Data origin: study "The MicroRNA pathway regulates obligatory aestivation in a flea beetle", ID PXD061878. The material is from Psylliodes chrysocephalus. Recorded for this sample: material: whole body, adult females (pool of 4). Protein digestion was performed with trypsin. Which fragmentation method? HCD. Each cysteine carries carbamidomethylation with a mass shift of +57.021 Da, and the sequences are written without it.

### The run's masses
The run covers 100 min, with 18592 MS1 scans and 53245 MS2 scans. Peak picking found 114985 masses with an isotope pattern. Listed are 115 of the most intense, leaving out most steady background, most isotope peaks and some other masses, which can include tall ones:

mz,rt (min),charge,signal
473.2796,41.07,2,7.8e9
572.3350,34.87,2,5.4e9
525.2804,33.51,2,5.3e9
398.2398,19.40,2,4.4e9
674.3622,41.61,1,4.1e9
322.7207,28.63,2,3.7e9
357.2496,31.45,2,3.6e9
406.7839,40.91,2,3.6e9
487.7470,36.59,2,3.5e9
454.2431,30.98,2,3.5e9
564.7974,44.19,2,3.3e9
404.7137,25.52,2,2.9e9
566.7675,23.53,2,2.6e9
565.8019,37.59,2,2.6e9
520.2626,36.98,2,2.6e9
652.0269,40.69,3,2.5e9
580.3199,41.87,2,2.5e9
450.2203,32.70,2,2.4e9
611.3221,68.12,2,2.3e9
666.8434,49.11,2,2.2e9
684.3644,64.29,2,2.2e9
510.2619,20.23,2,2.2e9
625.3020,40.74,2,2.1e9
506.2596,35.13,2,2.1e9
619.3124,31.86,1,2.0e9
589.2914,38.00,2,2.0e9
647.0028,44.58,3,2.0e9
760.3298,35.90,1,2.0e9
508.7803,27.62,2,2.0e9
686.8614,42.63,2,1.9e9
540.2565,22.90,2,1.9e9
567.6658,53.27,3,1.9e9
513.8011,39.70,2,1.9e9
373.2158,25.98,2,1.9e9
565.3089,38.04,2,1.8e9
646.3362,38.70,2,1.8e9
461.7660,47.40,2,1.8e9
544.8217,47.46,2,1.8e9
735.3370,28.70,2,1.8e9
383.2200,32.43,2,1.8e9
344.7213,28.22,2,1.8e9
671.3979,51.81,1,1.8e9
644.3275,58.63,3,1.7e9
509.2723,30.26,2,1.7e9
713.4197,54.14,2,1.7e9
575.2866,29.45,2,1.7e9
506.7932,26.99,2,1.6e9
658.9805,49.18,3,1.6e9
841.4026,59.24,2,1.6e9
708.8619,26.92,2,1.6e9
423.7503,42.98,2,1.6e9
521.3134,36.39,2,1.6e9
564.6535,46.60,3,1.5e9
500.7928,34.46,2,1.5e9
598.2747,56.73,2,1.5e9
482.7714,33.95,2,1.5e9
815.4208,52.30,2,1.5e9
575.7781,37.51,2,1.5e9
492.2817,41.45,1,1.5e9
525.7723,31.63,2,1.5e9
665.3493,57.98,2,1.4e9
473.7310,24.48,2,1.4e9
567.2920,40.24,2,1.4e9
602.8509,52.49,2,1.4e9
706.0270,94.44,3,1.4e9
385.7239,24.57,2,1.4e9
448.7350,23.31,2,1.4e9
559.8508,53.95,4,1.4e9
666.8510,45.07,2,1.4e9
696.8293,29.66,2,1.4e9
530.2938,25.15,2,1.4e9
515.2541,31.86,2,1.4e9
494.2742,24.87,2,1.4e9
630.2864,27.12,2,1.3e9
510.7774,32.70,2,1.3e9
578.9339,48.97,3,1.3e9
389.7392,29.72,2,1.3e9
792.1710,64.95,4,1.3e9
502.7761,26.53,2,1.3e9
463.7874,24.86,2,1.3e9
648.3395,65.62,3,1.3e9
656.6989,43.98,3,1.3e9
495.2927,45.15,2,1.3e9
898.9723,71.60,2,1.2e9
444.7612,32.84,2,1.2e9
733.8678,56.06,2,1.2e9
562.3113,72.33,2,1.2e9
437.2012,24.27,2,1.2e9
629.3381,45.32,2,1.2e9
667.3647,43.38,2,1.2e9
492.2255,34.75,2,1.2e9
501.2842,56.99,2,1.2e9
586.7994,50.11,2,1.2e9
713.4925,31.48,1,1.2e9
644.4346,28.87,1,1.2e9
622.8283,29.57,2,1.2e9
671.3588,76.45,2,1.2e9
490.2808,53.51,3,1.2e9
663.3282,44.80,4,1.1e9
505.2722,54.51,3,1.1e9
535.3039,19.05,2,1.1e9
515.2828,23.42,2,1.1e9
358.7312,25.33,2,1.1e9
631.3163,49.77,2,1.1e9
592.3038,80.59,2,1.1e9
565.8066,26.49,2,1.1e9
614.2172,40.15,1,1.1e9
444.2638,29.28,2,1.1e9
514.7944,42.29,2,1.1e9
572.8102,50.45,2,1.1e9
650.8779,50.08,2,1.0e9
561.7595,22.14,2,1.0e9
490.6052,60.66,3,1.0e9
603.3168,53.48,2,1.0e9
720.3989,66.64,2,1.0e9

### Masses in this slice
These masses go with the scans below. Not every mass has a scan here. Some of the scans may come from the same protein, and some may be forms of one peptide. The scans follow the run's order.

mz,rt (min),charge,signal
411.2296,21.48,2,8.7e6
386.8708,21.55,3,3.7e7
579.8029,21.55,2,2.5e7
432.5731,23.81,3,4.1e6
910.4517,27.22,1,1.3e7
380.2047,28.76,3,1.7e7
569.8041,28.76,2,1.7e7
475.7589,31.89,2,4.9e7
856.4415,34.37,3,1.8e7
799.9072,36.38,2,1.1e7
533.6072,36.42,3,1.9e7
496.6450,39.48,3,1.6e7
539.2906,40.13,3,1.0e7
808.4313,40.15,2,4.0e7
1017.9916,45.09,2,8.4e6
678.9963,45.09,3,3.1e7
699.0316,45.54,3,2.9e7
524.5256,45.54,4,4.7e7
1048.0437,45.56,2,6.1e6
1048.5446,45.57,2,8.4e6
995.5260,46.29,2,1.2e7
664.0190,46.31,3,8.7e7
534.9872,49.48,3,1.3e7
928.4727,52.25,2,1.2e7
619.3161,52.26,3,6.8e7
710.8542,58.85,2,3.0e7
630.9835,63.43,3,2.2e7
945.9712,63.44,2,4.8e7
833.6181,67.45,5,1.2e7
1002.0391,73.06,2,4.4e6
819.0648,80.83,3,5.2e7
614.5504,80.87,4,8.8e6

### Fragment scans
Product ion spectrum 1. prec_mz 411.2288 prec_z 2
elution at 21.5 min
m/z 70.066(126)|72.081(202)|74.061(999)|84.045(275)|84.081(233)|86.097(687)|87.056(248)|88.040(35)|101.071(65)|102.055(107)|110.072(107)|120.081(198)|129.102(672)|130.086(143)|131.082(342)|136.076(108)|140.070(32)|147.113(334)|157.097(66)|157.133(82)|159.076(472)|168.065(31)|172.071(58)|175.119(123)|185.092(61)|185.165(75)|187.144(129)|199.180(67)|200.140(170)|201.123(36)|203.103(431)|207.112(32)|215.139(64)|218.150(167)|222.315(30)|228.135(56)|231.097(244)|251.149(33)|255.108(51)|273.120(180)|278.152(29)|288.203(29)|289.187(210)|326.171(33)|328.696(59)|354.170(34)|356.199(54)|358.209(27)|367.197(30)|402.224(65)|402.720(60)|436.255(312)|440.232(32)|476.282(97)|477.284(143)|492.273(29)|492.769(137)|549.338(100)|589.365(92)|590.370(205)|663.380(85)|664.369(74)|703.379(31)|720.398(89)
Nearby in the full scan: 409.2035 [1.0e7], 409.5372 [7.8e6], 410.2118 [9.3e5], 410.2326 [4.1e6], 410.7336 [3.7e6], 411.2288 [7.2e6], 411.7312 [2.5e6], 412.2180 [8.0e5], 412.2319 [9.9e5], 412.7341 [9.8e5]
Annotated peaks: y1 = 147.113, y2 = 218.150, y3 = 289.187, y4 = 436.255, y5 = 549.338, y6 = 663.380, y7 = 720.398, b2 = 159.076, b3 = 273.120, y1-18 = 129.102, y1-17 = 130.086, y2-18 = 200.140, y2-17 = 201.123, y7-17 = 703.379, b3-18 = 255.108, a1 = 74.061, a2 = 131.082, prec-18^2 = 402.224, prec-17^2 = 402.720, internal GN = 172.071, internal NI = 228.135, K-17 immonium = 84.081, L/I immonium = 86.097, N immonium = 87.056, F immonium = 120.081
Top hit: TGNIFAAK
Reliability: high
Protein: non-specific serine/threonine protein kinase (PSYICH_LOCUS4557, A0A9P0CR31)

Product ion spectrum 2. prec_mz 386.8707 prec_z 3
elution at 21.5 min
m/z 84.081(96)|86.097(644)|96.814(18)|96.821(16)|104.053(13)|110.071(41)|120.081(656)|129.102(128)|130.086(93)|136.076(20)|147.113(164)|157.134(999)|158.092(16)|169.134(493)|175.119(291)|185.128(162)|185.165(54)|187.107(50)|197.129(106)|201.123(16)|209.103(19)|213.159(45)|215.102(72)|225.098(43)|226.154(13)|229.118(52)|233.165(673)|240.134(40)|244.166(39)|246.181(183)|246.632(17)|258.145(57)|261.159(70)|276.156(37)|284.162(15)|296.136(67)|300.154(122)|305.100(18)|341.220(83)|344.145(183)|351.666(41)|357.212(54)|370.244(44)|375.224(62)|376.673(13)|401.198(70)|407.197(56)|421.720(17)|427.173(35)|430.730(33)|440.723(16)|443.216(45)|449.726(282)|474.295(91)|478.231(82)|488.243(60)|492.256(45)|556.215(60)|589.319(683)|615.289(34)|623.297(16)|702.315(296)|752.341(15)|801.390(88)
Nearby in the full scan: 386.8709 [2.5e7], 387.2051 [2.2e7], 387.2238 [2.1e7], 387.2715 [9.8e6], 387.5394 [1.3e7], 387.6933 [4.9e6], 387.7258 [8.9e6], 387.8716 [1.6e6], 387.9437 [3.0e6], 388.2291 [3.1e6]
Annotated peaks: y1 = 147.113, y2 = 276.156, y3 = 407.197, y4 = 478.231, y5 = 615.289, y6 = 702.315, y6^2 = 351.666, y7 = 801.390, y7^2 = 401.198, y8^2 = 449.726, y8^3 = 300.154, b2 = 261.159, y1-18 = 129.102, y1-17 = 130.086, y2-18 = 258.145, y8-18^2 = 440.723, a2 = 233.165, internal PV-28 = 169.134, internal VS = 187.107, internal PV = 197.129, internal HA = 209.103, internal SH = 225.098, internal PVS = 284.162, internal SHA = 296.136, internal SHAM = 427.173, internal PVSHA = 492.256, internal PVSHAM = 623.297, K-17 immonium = 84.081, L/I immonium = 86.097, M immonium = 104.053, H immonium = 110.071, F immonium = 120.081
Top hit: FIPVSHAMEK
Reliability: high
Protein: non-specific serine/threonine protein kinase (PSYICH_LOCUS4557, A0A9P0CR31)

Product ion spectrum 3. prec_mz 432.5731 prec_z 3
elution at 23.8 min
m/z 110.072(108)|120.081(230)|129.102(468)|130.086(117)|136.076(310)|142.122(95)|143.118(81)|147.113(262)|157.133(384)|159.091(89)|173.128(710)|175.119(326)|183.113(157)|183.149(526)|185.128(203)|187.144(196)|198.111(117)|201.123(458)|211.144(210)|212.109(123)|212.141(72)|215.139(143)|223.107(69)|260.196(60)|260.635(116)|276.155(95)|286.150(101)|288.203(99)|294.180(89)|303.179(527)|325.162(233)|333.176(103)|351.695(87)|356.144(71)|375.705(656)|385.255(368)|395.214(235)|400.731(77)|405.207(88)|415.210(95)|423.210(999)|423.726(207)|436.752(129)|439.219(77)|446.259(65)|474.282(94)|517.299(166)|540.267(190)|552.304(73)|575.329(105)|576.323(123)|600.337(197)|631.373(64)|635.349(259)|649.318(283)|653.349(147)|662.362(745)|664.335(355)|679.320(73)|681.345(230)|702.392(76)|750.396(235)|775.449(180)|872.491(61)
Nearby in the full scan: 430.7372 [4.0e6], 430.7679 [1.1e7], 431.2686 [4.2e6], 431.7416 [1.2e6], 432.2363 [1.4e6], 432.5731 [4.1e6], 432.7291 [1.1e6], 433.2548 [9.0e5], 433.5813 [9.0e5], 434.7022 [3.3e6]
Annotated peaks: y1 = 175.119, y2 = 288.203, y3 = 474.282, y4 = 575.329, y5 = 662.362, y6 = 775.449, y7 = 872.491, y7^2 = 436.752, b2 = 286.150, b3 = 423.210, b3^2 = 212.109, b4^2 = 260.635, a3 = 395.214, H immonium = 110.072, W immonium = 159.091
Top hit: REHPLSTWIR picked at isotope +1
Reliability: high
Protein: non-specific serine/threonine protein kinase (PSYICH_LOCUS4557, A0A9P0CR31)

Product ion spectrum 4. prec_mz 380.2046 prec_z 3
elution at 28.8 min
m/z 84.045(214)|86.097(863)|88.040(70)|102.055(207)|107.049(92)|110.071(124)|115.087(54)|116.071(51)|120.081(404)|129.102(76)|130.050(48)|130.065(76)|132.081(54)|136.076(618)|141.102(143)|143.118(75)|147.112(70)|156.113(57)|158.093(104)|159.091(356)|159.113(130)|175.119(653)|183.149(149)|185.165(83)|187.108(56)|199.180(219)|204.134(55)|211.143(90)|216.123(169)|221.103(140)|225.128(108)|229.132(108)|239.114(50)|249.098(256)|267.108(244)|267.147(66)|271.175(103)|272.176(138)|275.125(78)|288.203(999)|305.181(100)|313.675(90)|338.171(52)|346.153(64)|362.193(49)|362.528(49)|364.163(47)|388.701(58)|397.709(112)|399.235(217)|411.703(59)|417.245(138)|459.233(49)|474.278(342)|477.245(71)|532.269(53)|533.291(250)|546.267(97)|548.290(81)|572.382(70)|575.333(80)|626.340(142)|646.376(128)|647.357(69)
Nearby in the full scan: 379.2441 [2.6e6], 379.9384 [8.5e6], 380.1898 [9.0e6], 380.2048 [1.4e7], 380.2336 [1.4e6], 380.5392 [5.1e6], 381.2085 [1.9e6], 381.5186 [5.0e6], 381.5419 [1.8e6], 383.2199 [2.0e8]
Annotated peaks: y1 = 175.119, y2 = 288.203, y3 = 474.278, y4 = 575.333, b2 = 267.108, b3 = 364.163, b4 = 477.245, y1-17 = 158.093, y2-17 = 271.175, y3-17^2 = 229.132, b2-18 = 249.098, b3-18 = 346.153, b4-18 = 459.233, b5-18 = 546.267, a1 = 102.055, a2 = 239.114, internal PL-28 = 183.149, internal PL = 211.143, E-18 immonium = 84.045, L/I immonium = 86.097, H immonium = 110.071, W immonium = 159.091
Top hit: EHPLSTWIR
Reliability: high
Protein: non-specific serine/threonine protein kinase (PSYICH_LOCUS4557, A0A9P0CR31)

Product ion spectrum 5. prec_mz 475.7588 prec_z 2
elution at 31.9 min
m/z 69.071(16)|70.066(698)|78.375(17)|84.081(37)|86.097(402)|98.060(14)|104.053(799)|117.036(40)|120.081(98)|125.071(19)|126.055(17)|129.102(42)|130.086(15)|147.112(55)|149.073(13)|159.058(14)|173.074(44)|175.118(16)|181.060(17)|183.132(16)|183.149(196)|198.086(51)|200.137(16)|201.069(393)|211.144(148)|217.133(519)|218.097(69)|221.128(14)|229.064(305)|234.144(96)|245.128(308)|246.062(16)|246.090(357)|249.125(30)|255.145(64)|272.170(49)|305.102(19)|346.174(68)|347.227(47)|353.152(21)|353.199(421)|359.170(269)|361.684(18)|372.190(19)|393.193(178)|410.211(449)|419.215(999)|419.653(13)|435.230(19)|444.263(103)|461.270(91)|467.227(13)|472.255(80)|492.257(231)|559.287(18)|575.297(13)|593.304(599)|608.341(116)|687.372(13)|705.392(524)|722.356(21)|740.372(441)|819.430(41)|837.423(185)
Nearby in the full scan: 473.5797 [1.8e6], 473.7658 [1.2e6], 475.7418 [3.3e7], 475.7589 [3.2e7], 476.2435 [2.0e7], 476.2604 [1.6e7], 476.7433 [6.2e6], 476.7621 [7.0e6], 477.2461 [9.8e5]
Annotated peaks: y1 = 175.118, y2 = 272.170, y3 = 435.230, y4 = 492.257, y5 = 593.304, y6 = 740.372, y7 = 837.423, y7^2 = 419.215, b2 = 211.144, y2-17 = 255.145, y5-18 = 575.297, y6-18 = 722.356, y6-18^2 = 361.684, y7-18^2 = 410.211, a2 = 183.149, internal PF-28 = 217.133, internal PF = 245.128, internal PFT = 346.174, P immonium = 70.066, L/I immonium = 86.097, F immonium = 120.081
Top hit: IPFTGYPR
Reliability: high
Protein: non-specific serine/threonine protein kinase (PSYICH_LOCUS4557, A0A9P0CR31)

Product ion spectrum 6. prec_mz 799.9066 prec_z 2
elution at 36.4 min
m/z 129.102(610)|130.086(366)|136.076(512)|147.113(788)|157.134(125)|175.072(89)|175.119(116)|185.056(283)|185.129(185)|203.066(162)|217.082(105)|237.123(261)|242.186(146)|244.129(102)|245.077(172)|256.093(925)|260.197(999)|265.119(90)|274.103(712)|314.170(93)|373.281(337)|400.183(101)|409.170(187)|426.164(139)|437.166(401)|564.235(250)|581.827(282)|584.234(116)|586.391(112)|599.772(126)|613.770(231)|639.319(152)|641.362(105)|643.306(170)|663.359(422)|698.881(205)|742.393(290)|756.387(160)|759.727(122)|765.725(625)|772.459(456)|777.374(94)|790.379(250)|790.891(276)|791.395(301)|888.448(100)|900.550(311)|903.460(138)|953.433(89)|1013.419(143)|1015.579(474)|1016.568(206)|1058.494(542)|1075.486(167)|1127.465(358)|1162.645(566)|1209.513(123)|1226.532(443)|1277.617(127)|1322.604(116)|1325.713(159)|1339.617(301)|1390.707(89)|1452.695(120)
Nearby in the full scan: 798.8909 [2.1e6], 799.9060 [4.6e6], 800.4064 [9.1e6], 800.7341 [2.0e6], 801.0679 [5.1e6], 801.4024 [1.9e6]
Annotated peaks: y1 = 147.113, y2 = 260.197, y3 = 373.281, y5 = 586.391, y7 = 772.459, y8 = 900.550, y9 = 1015.579, y10 = 1162.645, y10^2 = 581.827, y11 = 1325.713, y11^2 = 663.359, y12^2 = 698.881, y13^2 = 742.393, b2 = 203.066, b3 = 274.103, b4 = 437.166, b5 = 584.234, b9 = 1013.419, b10 = 1127.465, b10^2 = 564.235, b11 = 1226.532, b11^2 = 613.770, b12 = 1339.617, b13 = 1452.695, y1-18 = 129.102, y1-17 = 130.086, y2-18 = 242.186, b2-18 = 185.056, b3-18 = 256.093, b11-17 = 1209.513, a2 = 175.072, a4 = 409.170, prec-17^2 = 791.395, internal DK = 244.129, internal GENV = 400.183, internal YFD = 426.164, Y immonium = 136.076
Top hit: DSAYFDKGENVIIK
Reliability: high
Protein: non-specific serine/threonine protein kinase (PSYICH_LOCUS4557, A0A9P0CR31)

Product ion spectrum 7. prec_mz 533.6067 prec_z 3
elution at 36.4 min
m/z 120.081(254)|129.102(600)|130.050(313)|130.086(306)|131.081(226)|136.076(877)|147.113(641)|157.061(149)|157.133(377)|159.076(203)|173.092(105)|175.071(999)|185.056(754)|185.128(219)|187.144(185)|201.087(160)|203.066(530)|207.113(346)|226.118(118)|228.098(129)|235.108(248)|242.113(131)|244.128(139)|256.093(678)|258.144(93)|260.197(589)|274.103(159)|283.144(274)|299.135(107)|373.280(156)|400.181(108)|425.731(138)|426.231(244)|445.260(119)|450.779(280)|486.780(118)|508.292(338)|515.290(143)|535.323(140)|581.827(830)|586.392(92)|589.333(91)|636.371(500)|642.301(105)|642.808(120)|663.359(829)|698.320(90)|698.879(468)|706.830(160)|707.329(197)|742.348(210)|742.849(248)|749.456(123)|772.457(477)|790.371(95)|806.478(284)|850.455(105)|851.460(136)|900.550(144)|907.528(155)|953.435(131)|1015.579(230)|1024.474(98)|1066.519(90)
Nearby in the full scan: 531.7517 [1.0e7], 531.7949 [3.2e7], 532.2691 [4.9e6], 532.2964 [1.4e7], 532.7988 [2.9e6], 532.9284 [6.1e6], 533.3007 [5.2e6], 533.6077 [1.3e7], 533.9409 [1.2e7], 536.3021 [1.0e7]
Same neutral mass as scan 6, at another charge and at about the same time. Shared peaks include scan 6's y3, y5, y7, y8, y9, y10^2, y11^2 and y12^2.
Annotated peaks: y1 = 147.113, y2 = 260.197, y3 = 373.280, y3^2 = 187.144, y5 = 586.392, y7 = 772.457, y8 = 900.550, y8^2 = 450.779, y9 = 1015.579, y9^2 = 508.292, y10^2 = 581.827, y11^2 = 663.359, y12^2 = 698.879, b2 = 203.066, b3 = 274.103, y1-18 = 129.102, y1-17 = 130.086, b2-18 = 185.056, b3-18 = 256.093, a2 = 175.071, internal SA-28 = 131.081, internal SA = 159.076, internal AY-28 = 207.113, internal AY = 235.108, internal DK = 244.128, internal GENV = 400.181, F immonium = 120.081, Y immonium = 136.076
Top hit: DSAYFDKGENVIIK
Reliability: high
Protein: non-specific serine/threonine protein kinase (PSYICH_LOCUS4557, A0A9P0CR31)

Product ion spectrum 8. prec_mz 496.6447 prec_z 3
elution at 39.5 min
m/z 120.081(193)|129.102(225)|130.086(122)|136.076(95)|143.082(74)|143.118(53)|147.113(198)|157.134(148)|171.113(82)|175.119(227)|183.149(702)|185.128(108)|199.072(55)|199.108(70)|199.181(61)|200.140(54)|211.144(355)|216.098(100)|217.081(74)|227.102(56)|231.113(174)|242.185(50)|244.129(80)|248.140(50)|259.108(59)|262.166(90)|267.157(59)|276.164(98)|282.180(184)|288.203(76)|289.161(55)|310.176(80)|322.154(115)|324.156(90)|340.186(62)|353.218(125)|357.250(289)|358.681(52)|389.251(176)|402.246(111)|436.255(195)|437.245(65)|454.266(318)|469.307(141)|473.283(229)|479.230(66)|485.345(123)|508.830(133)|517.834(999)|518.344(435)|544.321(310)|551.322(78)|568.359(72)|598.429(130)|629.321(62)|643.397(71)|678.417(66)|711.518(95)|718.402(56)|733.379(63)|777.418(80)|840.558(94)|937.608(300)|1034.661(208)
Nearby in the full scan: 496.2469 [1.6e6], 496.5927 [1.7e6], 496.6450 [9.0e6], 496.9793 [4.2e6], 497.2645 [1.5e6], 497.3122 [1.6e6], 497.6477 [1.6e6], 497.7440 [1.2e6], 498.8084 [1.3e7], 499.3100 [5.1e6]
Annotated peaks: y1 = 147.113, y3 = 357.250, y4 = 485.345, y5 = 598.429, y6 = 711.518, y7 = 840.558, y8 = 937.608, y8^2 = 469.307, y9 = 1034.661, y9^2 = 517.834, y10^2 = 568.359, b2 = 211.144, b3 = 282.180, b4 = 353.218, b5 = 454.266, b6 = 551.322, b8 = 777.418, y1-18 = 129.102, y1-17 = 130.086, y2-18 = 242.185, y9-18^2 = 508.830, b5-18 = 436.255, a2 = 183.149, internal AA = 143.082, internal LA-28 = 157.134, internal TP-28 = 171.113, internal LA = 185.128, internal TP = 199.108, internal PE = 227.102, internal AAT = 244.129, internal PPE = 324.156, internal PEI = 340.186, internal PPEIIK = 678.417
Top hit: PLAATPPEIIKPLK
Reliability: high
Protein: non-specific serine/threonine protein kinase (PSYICH_LOCUS4557, A0A9P0CR31)

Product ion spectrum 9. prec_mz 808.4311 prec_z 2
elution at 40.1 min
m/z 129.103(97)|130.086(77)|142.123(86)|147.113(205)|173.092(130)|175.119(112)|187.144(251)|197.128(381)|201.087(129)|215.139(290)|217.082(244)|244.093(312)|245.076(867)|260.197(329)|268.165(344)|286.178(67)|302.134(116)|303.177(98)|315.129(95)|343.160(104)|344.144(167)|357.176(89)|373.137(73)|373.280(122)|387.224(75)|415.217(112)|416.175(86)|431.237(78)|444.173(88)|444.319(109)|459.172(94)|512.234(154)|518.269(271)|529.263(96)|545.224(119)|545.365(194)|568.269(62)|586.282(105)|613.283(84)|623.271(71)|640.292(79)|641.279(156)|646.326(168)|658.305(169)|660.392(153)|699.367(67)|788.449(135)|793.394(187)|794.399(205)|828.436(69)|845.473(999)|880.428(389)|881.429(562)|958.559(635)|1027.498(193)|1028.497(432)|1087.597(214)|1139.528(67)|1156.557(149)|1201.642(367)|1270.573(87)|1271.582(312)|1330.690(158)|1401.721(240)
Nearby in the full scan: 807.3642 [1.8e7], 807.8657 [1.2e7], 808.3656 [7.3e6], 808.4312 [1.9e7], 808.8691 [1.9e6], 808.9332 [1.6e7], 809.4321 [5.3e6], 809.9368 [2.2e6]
Annotated peaks: y1 = 147.113, y2 = 260.197, y3 = 373.280, y4 = 444.319, y5 = 545.365, y6 = 660.392, y7 = 788.449, y8 = 845.473, y9 = 958.559, y10 = 1087.597, y11 = 1201.642, y12 = 1330.690, y13 = 1401.721, b2 = 215.139, b3 = 286.178, b4 = 415.217, b5 = 529.263, b6 = 658.305, y1-18 = 129.103, y1-17 = 130.086, b2-18 = 197.128, b3-18 = 268.165, b5-17 = 512.234, b6-18 = 640.292, b6-17 = 641.279, a2 = 187.144, a4 = 387.224, internal TA = 173.092, internal AE = 201.087, internal DT = 217.082, internal EN = 244.093, internal TAE = 302.134, internal AEN = 315.129, internal NEL = 357.176, internal ENE = 373.137, internal TAEN = 416.175, internal AENE = 444.173
Top hit: ITAENELGQDTAIIK
Reliability: high
Protein: non-specific serine/threonine protein kinase (PSYICH_LOCUS4557, A0A9P0CR31)
Apparently also in the isolation window: DEVDQFSFQSQQR (2+), giving y1 = 175.119, b2 = 245.076, y2 = 303.177, b3 = 344.144, y3 = 431.237, b4 = 459.172, y4 = 518.269, y5 = 646.326, y6 = 793.394, y7 = 880.428, y8 = 1027.498, y10 = 1270.573

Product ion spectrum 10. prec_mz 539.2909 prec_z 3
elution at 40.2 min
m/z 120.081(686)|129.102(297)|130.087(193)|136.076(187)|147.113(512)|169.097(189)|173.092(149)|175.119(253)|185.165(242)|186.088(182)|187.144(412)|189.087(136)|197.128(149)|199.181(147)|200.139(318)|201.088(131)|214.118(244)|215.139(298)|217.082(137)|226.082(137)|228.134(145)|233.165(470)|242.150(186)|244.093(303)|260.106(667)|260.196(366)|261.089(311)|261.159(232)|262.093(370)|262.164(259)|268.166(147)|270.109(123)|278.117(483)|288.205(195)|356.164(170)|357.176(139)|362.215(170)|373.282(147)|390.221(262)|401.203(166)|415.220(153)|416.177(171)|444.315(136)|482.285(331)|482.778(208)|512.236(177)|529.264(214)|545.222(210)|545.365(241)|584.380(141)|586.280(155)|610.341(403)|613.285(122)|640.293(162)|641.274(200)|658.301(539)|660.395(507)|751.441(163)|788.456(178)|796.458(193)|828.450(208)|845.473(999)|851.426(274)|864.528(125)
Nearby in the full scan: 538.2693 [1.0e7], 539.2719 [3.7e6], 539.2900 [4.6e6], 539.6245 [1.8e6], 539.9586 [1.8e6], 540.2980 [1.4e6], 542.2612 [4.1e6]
The same neutral mass as scan 9, at another charge and at about the same time. The peaks in common include scan 9's y1, y2, y3, y4, y5, y6, y7 and y8.
Annotated peaks: y1 = 147.113, y2 = 260.196, y3 = 373.282, y3^2 = 187.144, y4 = 444.315, y5 = 545.365, y6 = 660.395, y7 = 788.456, y8 = 845.473, b2 = 215.139, b4 = 415.220, b5 = 529.264, b6 = 658.301, y1-18 = 129.102, y1-17 = 130.087, y8-17 = 828.450, b2-18 = 197.128, b3-18 = 268.166, b5-17 = 512.236, b6-18 = 640.293, b6-17 = 641.274, internal NEL = 357.176, internal DTAI = 401.203, internal TAEN = 416.177
Top hit: ITAENELGQDTAIIK
Reliability: high
Protein: non-specific serine/threonine protein kinase (PSYICH_LOCUS4557, A0A9P0CR31)

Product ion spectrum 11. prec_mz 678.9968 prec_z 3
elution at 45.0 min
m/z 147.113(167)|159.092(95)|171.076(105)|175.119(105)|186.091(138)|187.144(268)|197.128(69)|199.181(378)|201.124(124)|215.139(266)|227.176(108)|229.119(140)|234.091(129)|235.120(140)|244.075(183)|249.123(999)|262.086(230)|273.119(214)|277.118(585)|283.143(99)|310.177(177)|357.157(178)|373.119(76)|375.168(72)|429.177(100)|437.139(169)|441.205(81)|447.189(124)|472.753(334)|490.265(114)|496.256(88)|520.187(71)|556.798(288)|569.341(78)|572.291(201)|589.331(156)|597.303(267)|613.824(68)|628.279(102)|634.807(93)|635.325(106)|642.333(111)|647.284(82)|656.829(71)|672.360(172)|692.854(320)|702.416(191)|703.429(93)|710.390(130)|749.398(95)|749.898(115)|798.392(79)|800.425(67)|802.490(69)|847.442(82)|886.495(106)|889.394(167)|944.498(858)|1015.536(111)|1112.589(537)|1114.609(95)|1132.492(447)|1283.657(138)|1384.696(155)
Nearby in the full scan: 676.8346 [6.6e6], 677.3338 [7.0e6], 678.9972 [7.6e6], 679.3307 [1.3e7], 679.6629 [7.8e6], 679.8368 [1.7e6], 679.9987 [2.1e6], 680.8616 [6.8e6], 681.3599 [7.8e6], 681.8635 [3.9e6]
Annotated peaks: y1 = 147.113, y2 = 310.177, y3 = 496.256, y4 = 597.303, y5 = 710.390, y6 = 847.442, y7 = 944.498, y7^2 = 472.753, y8 = 1015.536, y9 = 1112.589, y9^2 = 556.798, y10^2 = 613.824, y11 = 1283.657, y11^2 = 642.333, y12 = 1384.696, y12^2 = 692.854, y13^2 = 749.398, b2 = 277.118, b4-18 = 520.187, a2 = 249.123, internal TI-28 = 187.144, internal TI-18 = 197.128, internal TI = 215.139, internal CT-28 = 234.091, internal PH = 235.120, internal CT-18 = 244.075, internal CT = 262.086, internal TGN = 273.119, internal NPA = 283.143, internal CTI-18 = 357.157, internal CTI = 375.168, internal PHITWY = 798.392, W immonium = 159.092, y13^2 isotope = 749.898
Top hit: FECTITGNPAPHITWYK
Reliability: high
Protein: non-specific serine/threonine protein kinase (PSYICH_LOCUS4557, A0A9P0CR31)

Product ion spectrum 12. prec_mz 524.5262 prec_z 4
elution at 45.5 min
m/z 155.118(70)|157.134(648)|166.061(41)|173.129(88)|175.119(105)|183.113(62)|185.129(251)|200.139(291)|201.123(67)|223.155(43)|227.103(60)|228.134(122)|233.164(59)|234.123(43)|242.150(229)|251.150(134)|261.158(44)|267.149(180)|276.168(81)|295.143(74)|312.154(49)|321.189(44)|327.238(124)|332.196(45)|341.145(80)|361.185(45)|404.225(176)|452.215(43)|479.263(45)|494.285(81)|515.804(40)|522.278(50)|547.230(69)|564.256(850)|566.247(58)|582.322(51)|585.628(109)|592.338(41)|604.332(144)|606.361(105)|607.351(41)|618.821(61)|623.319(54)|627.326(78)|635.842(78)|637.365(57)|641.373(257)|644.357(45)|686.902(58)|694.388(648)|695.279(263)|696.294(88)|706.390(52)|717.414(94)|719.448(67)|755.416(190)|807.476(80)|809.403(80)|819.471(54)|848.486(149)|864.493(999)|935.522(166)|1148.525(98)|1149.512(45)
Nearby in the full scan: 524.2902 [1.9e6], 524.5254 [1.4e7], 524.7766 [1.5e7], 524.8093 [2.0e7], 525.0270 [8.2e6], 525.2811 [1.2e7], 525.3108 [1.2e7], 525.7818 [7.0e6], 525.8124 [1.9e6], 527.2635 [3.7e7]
Annotated peaks: y1 = 175.119, y2 = 276.168, y3 = 404.225, y4 = 564.256, y9 = 1148.525, y13^2 = 809.403, y14^3 = 585.628, y15^3 = 623.319, b2 = 228.134, b6 = 706.390, b7 = 819.471, b11^2 = 644.357, y4-17 = 547.230, y9-17^2 = 566.247, b11-17^2 = 635.842, a2 = 200.139, internal PEN = 341.145, internal IHLD = 479.263
Top hit: NIIHLDIKPENIMCQTR
Reliability: high
Protein: non-specific serine/threonine protein kinase (PSYICH_LOCUS4557, A0A9P0CR31)
Apparently also in the isolation window: AIGIGSYLVR (2+), giving b2 = 185.129, b3 = 242.150, y5 = 637.365, y6 = 694.388, y7 = 807.476, y8 = 864.493

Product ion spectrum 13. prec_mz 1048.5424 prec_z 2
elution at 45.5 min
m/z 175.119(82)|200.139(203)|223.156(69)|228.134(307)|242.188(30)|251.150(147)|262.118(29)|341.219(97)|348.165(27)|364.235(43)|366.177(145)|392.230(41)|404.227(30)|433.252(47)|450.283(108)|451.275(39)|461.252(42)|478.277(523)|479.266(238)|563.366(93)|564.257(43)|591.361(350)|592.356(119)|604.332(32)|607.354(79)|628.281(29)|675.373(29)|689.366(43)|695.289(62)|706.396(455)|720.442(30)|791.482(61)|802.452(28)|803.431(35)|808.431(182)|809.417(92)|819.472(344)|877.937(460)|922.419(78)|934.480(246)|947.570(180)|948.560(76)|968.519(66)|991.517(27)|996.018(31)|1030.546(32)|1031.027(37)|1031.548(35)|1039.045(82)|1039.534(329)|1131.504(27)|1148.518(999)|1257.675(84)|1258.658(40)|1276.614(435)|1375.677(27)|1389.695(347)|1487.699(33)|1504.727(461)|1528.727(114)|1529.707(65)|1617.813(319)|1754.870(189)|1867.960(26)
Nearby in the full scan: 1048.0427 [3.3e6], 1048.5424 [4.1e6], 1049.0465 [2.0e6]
Annotated peaks: y1 = 175.119, y3 = 404.227, y4 = 564.257, y5 = 695.289, y7 = 922.419, y9 = 1148.518, y10 = 1276.614, y11 = 1389.695, y12 = 1504.727, y13 = 1617.813, y14 = 1754.870, y14^2 = 877.937, y15 = 1867.960, y15^2 = 934.480, b2 = 228.134, b3 = 341.219, b4 = 478.277, b5 = 591.361, b6 = 706.396, b7 = 819.472, b8 = 947.570, y9-17 = 1131.504, y12-17 = 1487.699, b4-17 = 461.252, b6-17 = 689.366, b7-17 = 802.452, a2 = 200.139, a4 = 450.283, a5 = 563.366, a7 = 791.482, prec-18^2 = 1039.045, prec-17^2 = 1039.534, internal IH-28 = 223.156, internal IK = 242.188, internal IH = 251.150, internal IIH = 364.235, internal HLD = 366.177
Top hit: NIIHLDIKPENIMCQTR picked at isotope +1
Reliability: high
Protein: non-specific serine/threonine protein kinase (PSYICH_LOCUS4557, A0A9P0CR31)

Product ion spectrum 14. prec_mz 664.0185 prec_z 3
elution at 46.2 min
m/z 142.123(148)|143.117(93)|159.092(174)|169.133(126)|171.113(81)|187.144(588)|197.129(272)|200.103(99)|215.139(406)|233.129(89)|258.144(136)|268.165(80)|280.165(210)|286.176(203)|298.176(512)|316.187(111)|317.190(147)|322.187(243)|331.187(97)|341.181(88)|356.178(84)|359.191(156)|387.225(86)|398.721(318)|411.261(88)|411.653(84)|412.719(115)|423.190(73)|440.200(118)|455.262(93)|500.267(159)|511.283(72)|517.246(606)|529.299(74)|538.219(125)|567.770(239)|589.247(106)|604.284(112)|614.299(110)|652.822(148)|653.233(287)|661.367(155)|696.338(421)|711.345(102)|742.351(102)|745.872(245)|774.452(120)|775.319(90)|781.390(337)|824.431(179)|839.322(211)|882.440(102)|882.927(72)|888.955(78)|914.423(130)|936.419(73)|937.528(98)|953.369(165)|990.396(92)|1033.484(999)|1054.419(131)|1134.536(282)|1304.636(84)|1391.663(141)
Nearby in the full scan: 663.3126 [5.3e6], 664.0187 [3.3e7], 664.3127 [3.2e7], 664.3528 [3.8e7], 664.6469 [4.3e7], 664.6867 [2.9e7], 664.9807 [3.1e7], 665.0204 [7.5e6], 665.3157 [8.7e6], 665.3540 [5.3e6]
Annotated peaks: y2 = 322.187, y4 = 614.299, y5 = 742.351, y8 = 1033.484, y8^2 = 517.246, y9 = 1134.536, y9^2 = 567.770, y11 = 1304.636, y11^2 = 652.822, y12 = 1391.663, y12^2 = 696.338, y13^2 = 745.872, y14^2 = 781.390, b2 = 215.139, b3 = 316.187, b2-18 = 197.129, b3-18 = 298.176, b4-18 = 411.261, a2 = 187.144, internal AV-28 = 143.117, internal AV = 171.113, internal AVS = 258.144, internal TIA-18 = 268.165, internal TIA = 286.176, internal SGLT = 359.191, internal TTIA = 387.225
Top hit: LTTIAVSGLTPGHQYEFR
Reliability: high
Protein: non-specific serine/threonine protein kinase (PSYICH_LOCUS4557, A0A9P0CR31)

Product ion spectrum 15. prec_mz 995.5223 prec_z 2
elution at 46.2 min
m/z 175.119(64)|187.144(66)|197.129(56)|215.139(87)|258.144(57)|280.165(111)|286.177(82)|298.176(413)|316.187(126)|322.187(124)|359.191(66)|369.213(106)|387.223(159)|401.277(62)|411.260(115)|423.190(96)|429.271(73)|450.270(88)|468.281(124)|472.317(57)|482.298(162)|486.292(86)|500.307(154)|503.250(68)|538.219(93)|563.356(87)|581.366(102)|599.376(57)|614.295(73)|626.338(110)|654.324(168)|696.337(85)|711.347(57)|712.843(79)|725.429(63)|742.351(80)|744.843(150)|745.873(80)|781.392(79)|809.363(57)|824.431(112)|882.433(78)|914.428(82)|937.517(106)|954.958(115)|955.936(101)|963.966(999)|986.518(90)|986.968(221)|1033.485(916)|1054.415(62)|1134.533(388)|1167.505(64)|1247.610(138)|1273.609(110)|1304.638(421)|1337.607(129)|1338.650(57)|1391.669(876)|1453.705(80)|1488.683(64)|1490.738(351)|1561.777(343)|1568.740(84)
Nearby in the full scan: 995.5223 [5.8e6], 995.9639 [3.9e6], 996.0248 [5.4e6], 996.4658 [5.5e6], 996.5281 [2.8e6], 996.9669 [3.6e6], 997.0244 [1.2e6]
Same neutral mass as scan 14, in a different charge state and at about the same time. Shared peaks include scan 14's y5, y8, y9, y11, y12, y12^2, y13^2 and y14^2.
Annotated peaks: y1 = 175.119, y2 = 322.187, y4 = 614.295, y5 = 742.351, y8 = 1033.485, y9 = 1134.533, y10 = 1247.610, y11 = 1304.638, y12 = 1391.669, y12^2 = 696.337, y13 = 1490.738, y13^2 = 745.873, y14 = 1561.777, y14^2 = 781.392, b2 = 215.139, b3 = 316.187, b4 = 429.271, b5 = 500.307, b6 = 599.376, b2-18 = 197.129, b3-18 = 298.176, b4-18 = 411.260, b5-18 = 482.298, b6-18 = 581.366, a2 = 187.144, a4 = 401.277, prec-18^2 = 986.518, internal AVS = 258.144, internal TIA = 286.177, internal SGLT = 359.191, internal GLTP = 369.213, internal TTIA = 387.223
Top hit: LTTIAVSGLTPGHQYEFR
Reliability: high
Protein: non-specific serine/threonine protein kinase (PSYICH_LOCUS4557, A0A9P0CR31)

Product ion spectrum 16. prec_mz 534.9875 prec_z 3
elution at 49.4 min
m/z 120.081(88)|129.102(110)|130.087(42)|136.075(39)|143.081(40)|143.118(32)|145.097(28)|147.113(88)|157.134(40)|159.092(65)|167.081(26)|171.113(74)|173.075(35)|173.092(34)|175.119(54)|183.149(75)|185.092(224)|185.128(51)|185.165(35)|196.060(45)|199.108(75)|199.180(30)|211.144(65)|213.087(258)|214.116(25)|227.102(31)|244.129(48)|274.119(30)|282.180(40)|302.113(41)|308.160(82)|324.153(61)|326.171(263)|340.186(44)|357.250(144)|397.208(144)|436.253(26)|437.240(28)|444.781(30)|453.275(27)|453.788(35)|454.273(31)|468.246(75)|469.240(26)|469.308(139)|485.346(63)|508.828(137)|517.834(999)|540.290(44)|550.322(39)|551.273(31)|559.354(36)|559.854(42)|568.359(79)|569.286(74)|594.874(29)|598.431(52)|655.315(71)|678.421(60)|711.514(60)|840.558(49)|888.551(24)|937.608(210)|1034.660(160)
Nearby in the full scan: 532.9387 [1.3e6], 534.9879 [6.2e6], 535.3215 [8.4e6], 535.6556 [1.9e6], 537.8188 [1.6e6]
Compared with scan 8, the neutral mass is about 115.03 Da heavier. The peaks in common include scan 8's y5, y6, y7, y8, y8^2, y9, y9^2 and y10^2. Shifted by that mass: scan 8's b2 to 326.171 (b3 here), b3 to 397.208 (b4 here), b4 to 468.246 (b5 here).
Annotated peaks: y1 = 147.113, y3 = 357.250, y4 = 485.346, y5 = 598.431, y6 = 711.514, y7 = 840.558, y8 = 937.608, y8^2 = 469.308, y9 = 1034.660, y9^2 = 517.834, y10^2 = 568.359, b2 = 213.087, b3 = 326.171, b4 = 397.208, b5 = 468.246, y1-18 = 129.102, y1-17 = 130.087, y9-18^2 = 508.828, y10-18^2 = 559.354, y11-18^2 = 594.874, b3-18 = 308.160, a2 = 185.092, internal AA = 143.081, internal AT-28 = 145.097, internal LA-28 = 157.134, internal TP-28 = 171.113, internal AT = 173.092, internal PL-28 = 183.149, internal LA = 185.128, internal TP = 199.108, internal PL = 211.144, internal PE = 227.102, internal AAT = 244.129, internal PLA = 282.180, internal PPE = 324.153, internal PEI = 340.186, internal PPEI = 437.240, internal PPEII = 550.322, internal PPEIIK = 678.421, y10-18^2 isotope = 559.854
Top hit: DPLAATPPEIIKPLK
Reliability: high
Protein: non-specific serine/threonine protein kinase (PSYICH_LOCUS4557, A0A9P0CR31)

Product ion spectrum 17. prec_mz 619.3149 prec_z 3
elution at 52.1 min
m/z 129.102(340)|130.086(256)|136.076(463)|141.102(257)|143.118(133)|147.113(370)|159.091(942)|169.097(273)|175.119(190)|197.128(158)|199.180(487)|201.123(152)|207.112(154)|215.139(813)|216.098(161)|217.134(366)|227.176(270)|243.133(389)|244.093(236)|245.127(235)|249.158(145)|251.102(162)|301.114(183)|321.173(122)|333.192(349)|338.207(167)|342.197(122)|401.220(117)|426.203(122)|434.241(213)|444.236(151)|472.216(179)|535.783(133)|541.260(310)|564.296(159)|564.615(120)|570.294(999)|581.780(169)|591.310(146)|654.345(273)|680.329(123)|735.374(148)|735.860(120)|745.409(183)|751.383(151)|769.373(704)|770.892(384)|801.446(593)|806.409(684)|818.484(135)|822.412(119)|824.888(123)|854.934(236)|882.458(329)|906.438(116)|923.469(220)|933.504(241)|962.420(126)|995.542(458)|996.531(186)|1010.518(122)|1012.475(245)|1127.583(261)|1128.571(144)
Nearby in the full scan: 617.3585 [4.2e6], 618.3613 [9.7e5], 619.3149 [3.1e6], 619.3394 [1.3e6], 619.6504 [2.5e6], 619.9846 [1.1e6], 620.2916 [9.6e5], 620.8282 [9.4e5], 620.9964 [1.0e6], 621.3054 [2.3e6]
Annotated peaks: y1 = 147.113, y2 = 333.192, y3 = 434.241, y7 = 818.484, y8 = 933.504, y9^2 = 535.783, y10 = 1127.583, y10^2 = 564.296, y13^2 = 735.374, y14^2 = 770.892, y15^2 = 806.409, y16^2 = 854.934, y16^3 = 570.294, b2 = 245.127, y1-18 = 129.102, y1-17 = 130.086, y7-17 = 801.446, a2 = 217.134, internal ADN = 301.114, internal LTW = 401.220, W immonium = 159.091
Top hit: FPAADNIGHDSLALTWK
Reliability: high
Protein: non-specific serine/threonine protein kinase (PSYICH_LOCUS4557, A0A9P0CR31)

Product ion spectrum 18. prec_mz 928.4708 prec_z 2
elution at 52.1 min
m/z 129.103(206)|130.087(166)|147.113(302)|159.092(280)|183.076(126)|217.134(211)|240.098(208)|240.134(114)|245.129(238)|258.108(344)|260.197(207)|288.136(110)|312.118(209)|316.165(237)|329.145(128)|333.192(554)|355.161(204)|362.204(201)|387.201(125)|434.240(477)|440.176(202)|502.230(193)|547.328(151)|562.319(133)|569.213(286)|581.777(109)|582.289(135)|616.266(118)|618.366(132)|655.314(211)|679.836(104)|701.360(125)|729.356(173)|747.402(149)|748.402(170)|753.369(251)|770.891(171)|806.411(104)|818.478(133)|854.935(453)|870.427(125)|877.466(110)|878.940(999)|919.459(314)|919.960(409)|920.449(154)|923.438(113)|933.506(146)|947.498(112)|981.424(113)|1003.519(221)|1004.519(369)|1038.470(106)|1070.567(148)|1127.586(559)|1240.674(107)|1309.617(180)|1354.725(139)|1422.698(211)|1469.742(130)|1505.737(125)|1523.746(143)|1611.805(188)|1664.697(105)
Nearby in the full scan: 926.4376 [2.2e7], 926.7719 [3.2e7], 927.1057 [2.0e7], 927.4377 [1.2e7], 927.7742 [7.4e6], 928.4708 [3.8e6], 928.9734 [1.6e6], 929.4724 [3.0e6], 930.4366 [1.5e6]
Same neutral mass as scan 17, in a different charge state and at about the same time. The peaks in common include scan 17's y2, y3, y7, y8, y10, y14^2, y15^2 and y16^2.
Annotated peaks: y1 = 147.113, y2 = 333.192, y3 = 434.240, y4 = 547.328, y5 = 618.366, y7 = 818.478, y8 = 933.506, y9 = 1070.567, y10 = 1127.586, y11 = 1240.674, y12 = 1354.725, y13 = 1469.742, y14^2 = 770.891, y15 = 1611.805, y15^2 = 806.411, y16^2 = 854.935, b2 = 245.129, b3 = 316.165, b4 = 387.201, b5 = 502.230, b7 = 729.356, b9 = 923.438, b10 = 1038.470, b13 = 1309.617, b13^2 = 655.314, b14 = 1422.698, b15 = 1523.746, y1-18 = 129.103, y1-17 = 130.087, b15-18 = 1505.737, b15-18^2 = 753.369, a2 = 217.134, a7 = 701.360, prec-18^2 = 919.459, prec-17^2 = 919.960, internal PAA = 240.134, internal AAD = 258.108, internal TW = 288.136, internal PAAD = 355.161, internal PAADNI = 582.289, W immonium = 159.092
Top hit: FPAADNIGHDSLALTWK
Reliability: high
Protein: non-specific serine/threonine protein kinase (PSYICH_LOCUS4557, A0A9P0CR31)

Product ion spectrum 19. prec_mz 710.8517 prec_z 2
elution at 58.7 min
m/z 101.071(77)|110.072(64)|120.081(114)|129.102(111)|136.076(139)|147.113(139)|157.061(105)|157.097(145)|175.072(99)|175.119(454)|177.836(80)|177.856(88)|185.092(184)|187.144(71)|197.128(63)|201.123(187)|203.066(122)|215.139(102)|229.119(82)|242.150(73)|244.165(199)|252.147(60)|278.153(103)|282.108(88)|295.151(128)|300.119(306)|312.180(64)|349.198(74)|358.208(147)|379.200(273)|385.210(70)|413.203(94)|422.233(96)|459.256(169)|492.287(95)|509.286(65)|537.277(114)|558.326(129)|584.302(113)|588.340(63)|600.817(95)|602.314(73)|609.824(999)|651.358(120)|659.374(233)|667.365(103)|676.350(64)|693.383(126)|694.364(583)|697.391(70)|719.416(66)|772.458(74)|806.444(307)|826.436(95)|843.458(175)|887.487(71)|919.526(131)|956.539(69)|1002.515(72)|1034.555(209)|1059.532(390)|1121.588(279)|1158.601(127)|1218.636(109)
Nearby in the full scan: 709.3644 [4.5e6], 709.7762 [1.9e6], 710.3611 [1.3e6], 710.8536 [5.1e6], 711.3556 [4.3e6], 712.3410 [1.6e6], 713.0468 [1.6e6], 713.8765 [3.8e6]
Annotated peaks: y1 = 147.113, y2 = 278.153, y3 = 379.200, y4 = 492.287, y6 = 719.416, y7 = 806.444, y8 = 919.526, y9 = 1034.555, y10 = 1121.588, y11 = 1218.636, y11^2 = 609.824, b2 = 203.066, b3 = 300.119, y1-18 = 129.102, y5-17 = 588.340, y11-18^2 = 600.817, b3-18 = 282.108, a2 = 175.072, internal PSDL = 413.203
Top hit: SDPSDLSNLITMK
Reliability: high
Protein: non-specific serine/threonine protein kinase (PSYICH_LOCUS4557, A0A9P0CR31)

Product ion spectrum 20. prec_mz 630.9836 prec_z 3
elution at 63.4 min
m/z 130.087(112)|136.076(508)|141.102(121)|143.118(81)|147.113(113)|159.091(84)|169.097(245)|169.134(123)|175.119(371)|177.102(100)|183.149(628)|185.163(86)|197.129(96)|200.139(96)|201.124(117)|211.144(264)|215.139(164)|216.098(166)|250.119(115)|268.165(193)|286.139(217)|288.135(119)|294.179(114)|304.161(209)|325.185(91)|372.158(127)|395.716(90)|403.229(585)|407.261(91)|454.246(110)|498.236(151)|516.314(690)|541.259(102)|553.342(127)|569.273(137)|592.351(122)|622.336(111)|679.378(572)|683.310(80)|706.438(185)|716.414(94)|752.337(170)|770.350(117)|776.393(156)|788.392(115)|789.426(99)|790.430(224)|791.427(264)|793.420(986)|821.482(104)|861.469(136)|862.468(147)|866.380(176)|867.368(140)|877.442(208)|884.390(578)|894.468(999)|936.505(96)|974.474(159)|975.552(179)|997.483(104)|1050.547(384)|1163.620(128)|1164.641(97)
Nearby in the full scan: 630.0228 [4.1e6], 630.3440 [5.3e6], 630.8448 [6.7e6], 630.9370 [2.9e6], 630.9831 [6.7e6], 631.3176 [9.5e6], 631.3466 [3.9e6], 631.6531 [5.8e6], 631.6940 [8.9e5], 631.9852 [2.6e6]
Annotated peaks: y1 = 175.119, y2 = 304.161, y3 = 403.229, y4 = 516.314, y5 = 679.378, y6 = 793.420, y7 = 894.468, b2 = 169.097, b3 = 268.165, b4 = 454.246, b5 = 569.273, b7 = 683.310, b8 = 770.350, b9 = 884.390, b10 = 997.483, y6-17 = 776.393, y7-17 = 877.442, b8-18 = 752.337, b9-18 = 866.380, b9-17 = 867.368, a2 = 141.102, internal PV-28 = 169.134, internal PV = 197.129, internal IT = 215.139, internal TN = 216.098, internal PVWD = 498.236, Y immonium = 136.076, W immonium = 159.091
Top hit: APVWDGGSNITNYLVER
Reliability: high
Protein: non-specific serine/threonine protein kinase (PSYICH_LOCUS4557, A0A9P0CR31)

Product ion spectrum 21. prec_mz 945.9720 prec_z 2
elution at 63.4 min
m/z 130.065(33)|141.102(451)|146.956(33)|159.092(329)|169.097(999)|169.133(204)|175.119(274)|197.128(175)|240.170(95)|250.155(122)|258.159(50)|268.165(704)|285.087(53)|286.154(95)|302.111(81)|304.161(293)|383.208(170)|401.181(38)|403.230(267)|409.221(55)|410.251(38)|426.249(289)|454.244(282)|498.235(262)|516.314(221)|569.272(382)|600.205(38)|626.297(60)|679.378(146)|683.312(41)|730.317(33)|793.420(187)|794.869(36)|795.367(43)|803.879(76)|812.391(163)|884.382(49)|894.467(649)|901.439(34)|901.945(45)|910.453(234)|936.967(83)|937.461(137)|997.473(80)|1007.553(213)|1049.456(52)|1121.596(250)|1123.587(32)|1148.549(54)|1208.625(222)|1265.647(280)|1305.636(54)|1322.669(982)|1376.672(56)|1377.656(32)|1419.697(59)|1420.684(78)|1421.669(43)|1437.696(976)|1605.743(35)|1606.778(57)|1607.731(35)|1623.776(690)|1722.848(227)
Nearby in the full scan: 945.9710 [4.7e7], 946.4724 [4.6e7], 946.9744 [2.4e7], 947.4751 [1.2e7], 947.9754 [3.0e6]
Same neutral mass as scan 20, in a different charge state and at about the same time. Recurring here: that scan's b10, y1, y2, y3, y4, y5, y6 and y7.
Annotated peaks: y1 = 175.119, y2 = 304.161, y3 = 403.230, y4 = 516.314, y5 = 679.378, y6 = 793.420, y7 = 894.467, y8 = 1007.553, y9 = 1121.596, y10 = 1208.625, y11 = 1265.647, y12 = 1322.669, y13 = 1437.696, y14 = 1623.776, y14^2 = 812.391, y15 = 1722.848, y16^2 = 910.453, b2 = 169.097, b3 = 268.165, b4 = 454.244, b5 = 569.272, b6 = 626.297, b7 = 683.312, b9 = 884.382, b10 = 997.473, y2-18 = 286.154, y12-17 = 1305.636, y13-18 = 1419.697, y14-17^2 = 803.879, y16-18^2 = 901.439, y16-17^2 = 901.945, b3-18 = 250.155, a2 = 141.102, a3 = 240.170, a4 = 426.249, prec-18^2 = 936.967, prec-17^2 = 937.461, internal PV-28 = 169.133, internal PV = 197.128, internal WD = 302.111, internal PVW = 383.208, internal VWD = 401.181, internal PVWD = 498.235, W immonium = 159.092
Top hit: APVWDGGSNITNYLVER
Reliability: high
Protein: non-specific serine/threonine protein kinase (PSYICH_LOCUS4557, A0A9P0CR31)

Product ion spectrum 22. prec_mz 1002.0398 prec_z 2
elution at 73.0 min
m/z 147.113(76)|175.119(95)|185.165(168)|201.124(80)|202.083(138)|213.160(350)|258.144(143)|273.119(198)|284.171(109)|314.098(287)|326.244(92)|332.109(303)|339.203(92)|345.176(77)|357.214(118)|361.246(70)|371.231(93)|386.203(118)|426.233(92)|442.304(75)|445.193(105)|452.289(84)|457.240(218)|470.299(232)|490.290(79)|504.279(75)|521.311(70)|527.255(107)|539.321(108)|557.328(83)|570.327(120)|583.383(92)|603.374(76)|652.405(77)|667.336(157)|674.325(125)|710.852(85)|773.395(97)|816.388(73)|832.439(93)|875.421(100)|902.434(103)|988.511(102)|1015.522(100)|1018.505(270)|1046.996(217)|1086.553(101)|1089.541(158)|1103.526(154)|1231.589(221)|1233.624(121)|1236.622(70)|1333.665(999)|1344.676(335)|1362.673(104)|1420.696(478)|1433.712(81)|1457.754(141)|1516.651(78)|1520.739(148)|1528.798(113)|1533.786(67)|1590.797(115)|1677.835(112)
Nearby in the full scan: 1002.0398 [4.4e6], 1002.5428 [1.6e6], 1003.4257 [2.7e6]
Annotated peaks: y1 = 147.113, y3 = 361.246, y4 = 490.290, y5 = 603.374, y7 = 832.439, y9 = 1018.505, y10 = 1089.541, y11 = 1236.622, y12 = 1333.665, y12^2 = 667.336, y13 = 1420.696, y13^2 = 710.852, y14 = 1533.786, y15 = 1590.797, y16 = 1677.835, b2 = 213.160, b3 = 326.244, b5 = 470.299, b6 = 583.383, b5-18 = 452.289, b7-18 = 652.405, a2 = 185.165, a5 = 442.304, internal LS = 201.124, internal LSG = 258.144, internal SGLS = 345.176, internal LLSG = 371.231
Top hit: VLLSGLSPFAGENDIETLK
Reliability: high
Protein: non-specific serine/threonine protein kinase (PSYICH_LOCUS4557, A0A9P0CR31)

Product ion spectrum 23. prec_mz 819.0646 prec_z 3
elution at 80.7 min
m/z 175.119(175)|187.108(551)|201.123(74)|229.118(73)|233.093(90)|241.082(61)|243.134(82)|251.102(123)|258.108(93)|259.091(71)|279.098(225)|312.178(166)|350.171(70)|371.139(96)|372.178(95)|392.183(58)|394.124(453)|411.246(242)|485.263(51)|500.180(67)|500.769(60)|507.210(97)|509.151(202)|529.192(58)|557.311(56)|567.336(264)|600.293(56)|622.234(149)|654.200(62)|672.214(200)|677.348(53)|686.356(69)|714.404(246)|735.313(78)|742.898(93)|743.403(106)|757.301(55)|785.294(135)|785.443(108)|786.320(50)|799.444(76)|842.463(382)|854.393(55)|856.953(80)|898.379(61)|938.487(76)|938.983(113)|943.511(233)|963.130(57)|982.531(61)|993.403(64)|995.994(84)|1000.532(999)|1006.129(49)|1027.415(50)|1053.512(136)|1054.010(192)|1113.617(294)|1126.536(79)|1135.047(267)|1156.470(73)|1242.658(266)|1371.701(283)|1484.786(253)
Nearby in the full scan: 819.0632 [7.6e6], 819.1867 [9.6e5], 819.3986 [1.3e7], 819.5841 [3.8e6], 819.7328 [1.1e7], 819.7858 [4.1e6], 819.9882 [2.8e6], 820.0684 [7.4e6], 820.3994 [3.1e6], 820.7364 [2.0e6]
Annotated peaks: y1 = 175.119, y2 = 312.178, y3 = 411.246, y5 = 567.336, y6 = 714.404, y7 = 785.443, y8 = 842.463, y9 = 943.511, y10 = 1000.532, y10^2 = 500.769, y11 = 1113.617, y11^2 = 557.311, y12 = 1242.658, y13 = 1371.701, y13^2 = 686.356, y14 = 1484.786, y14^2 = 742.898, y15^2 = 799.444, y16^2 = 856.953, y17^2 = 938.487, y18^2 = 995.994, y19^2 = 1053.512, y20^2 = 1135.047, b2 = 187.108, b3 = 350.171, y13-18^2 = 677.348, y20-17^2 = 1126.536, internal DI-28 = 201.123, internal DI = 229.118, internal EE-18 = 241.082, internal LE = 243.134, internal YD-28 = 251.102, internal EE = 259.091, internal YD = 279.098, internal LEE = 372.178, internal YDI = 392.183, internal YDD = 394.124, internal ILEE = 485.263, internal DYDI = 507.210, internal DDYD = 509.151, y14^2 isotope = 743.403, y17^2 isotope = 938.983, y19^2 isotope = 1054.010
Top hit: SVYDDYDILEEIGTGAFGVVHR
Reliability: high
Protein: non-specific serine/threonine protein kinase (PSYICH_LOCUS4557, A0A9P0CR31)

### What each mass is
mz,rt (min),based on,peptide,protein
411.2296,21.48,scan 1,TGNIFAAK,non-specific serine/threonine protein kinase (A0A9P0CR31)
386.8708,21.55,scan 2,FIPVSHAMEK,non-specific serine/threonine protein kinase (A0A9P0CR31)
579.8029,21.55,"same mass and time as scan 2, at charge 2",FIPVSHAMEK,non-specific serine/threonine protein kinase (A0A9P0CR31)
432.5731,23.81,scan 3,REHPLSTWIR picked at isotope +1,non-specific serine/threonine protein kinase (A0A9P0CR31)
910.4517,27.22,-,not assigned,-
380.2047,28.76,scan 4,EHPLSTWIR,non-specific serine/threonine protein kinase (A0A9P0CR31)
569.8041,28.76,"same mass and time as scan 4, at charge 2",EHPLSTWIR,non-specific serine/threonine protein kinase (A0A9P0CR31)
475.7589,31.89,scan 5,IPFTGYPR,non-specific serine/threonine protein kinase (A0A9P0CR31)
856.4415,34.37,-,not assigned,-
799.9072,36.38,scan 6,DSAYFDKGENVIIK,non-specific serine/threonine protein kinase (A0A9P0CR31)
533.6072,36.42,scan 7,DSAYFDKGENVIIK,non-specific serine/threonine protein kinase (A0A9P0CR31)
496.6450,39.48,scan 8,PLAATPPEIIKPLK,non-specific serine/threonine protein kinase (A0A9P0CR31)
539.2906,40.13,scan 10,ITAENELGQDTAIIK,non-specific serine/threonine protein kinase (A0A9P0CR31)
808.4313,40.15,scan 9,ITAENELGQDTAIIK,non-specific serine/threonine protein kinase (A0A9P0CR31)
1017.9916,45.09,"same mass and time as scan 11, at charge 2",FECTITGNPAPHITWYK,non-specific serine/threonine protein kinase (A0A9P0CR31)
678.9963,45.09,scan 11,FECTITGNPAPHITWYK,non-specific serine/threonine protein kinase (A0A9P0CR31)
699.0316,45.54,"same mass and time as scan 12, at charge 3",NIIHLDIKPENIMCQTR,non-specific serine/threonine protein kinase (A0A9P0CR31)
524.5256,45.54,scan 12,NIIHLDIKPENIMCQTR,non-specific serine/threonine protein kinase (A0A9P0CR31)
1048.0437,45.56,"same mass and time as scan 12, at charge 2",NIIHLDIKPENIMCQTR,non-specific serine/threonine protein kinase (A0A9P0CR31)
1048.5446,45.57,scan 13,NIIHLDIKPENIMCQTR picked at isotope +1,non-specific serine/threonine protein kinase (A0A9P0CR31)
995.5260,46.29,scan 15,LTTIAVSGLTPGHQYEFR,non-specific serine/threonine protein kinase (A0A9P0CR31)
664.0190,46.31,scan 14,LTTIAVSGLTPGHQYEFR,non-specific serine/threonine protein kinase (A0A9P0CR31)
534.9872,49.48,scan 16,DPLAATPPEIIKPLK,non-specific serine/threonine protein kinase (A0A9P0CR31)
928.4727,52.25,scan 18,FPAADNIGHDSLALTWK,non-specific serine/threonine protein kinase (A0A9P0CR31)
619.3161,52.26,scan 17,FPAADNIGHDSLALTWK,non-specific serine/threonine protein kinase (A0A9P0CR31)
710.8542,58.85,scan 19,SDPSDLSNLITMK,non-specific serine/threonine protein kinase (A0A9P0CR31)
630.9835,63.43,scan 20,APVWDGGSNITNYLVER,non-specific serine/threonine protein kinase (A0A9P0CR31)
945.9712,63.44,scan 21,APVWDGGSNITNYLVER,non-specific serine/threonine protein kinase (A0A9P0CR31)
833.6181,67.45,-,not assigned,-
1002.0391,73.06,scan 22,VLLSGLSPFAGENDIETLK,non-specific serine/threonine protein kinase (A0A9P0CR31)
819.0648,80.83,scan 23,SVYDDYDILEEIGTGAFGVVHR,non-specific serine/threonine protein kinase (A0A9P0CR31)
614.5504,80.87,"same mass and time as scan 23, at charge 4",SVYDDYDILEEIGTGAFGVVHR,non-specific serine/threonine protein kinase (A0A9P0CR31)

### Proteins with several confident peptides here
- Scans 1, 2, 3, 4, 5, 6, 7, 8, 9, 10, 11, 12, 13, 14, 15, 16, 17, 18, 19, 20, 21, 22 and 23: 17 peptides of non-specific serine/threonine protein kinase (PSYICH_LOCUS4557, A0A9P0CR31). These scans cover residues 7596-7610, 7622-7638, 7706-7727, 7771-7785, 7797-7840, 7846-7863, 7873-7885, 7939-7960, 7966-7983, 8060-8076 and 8133-8151 of its 8904 residues.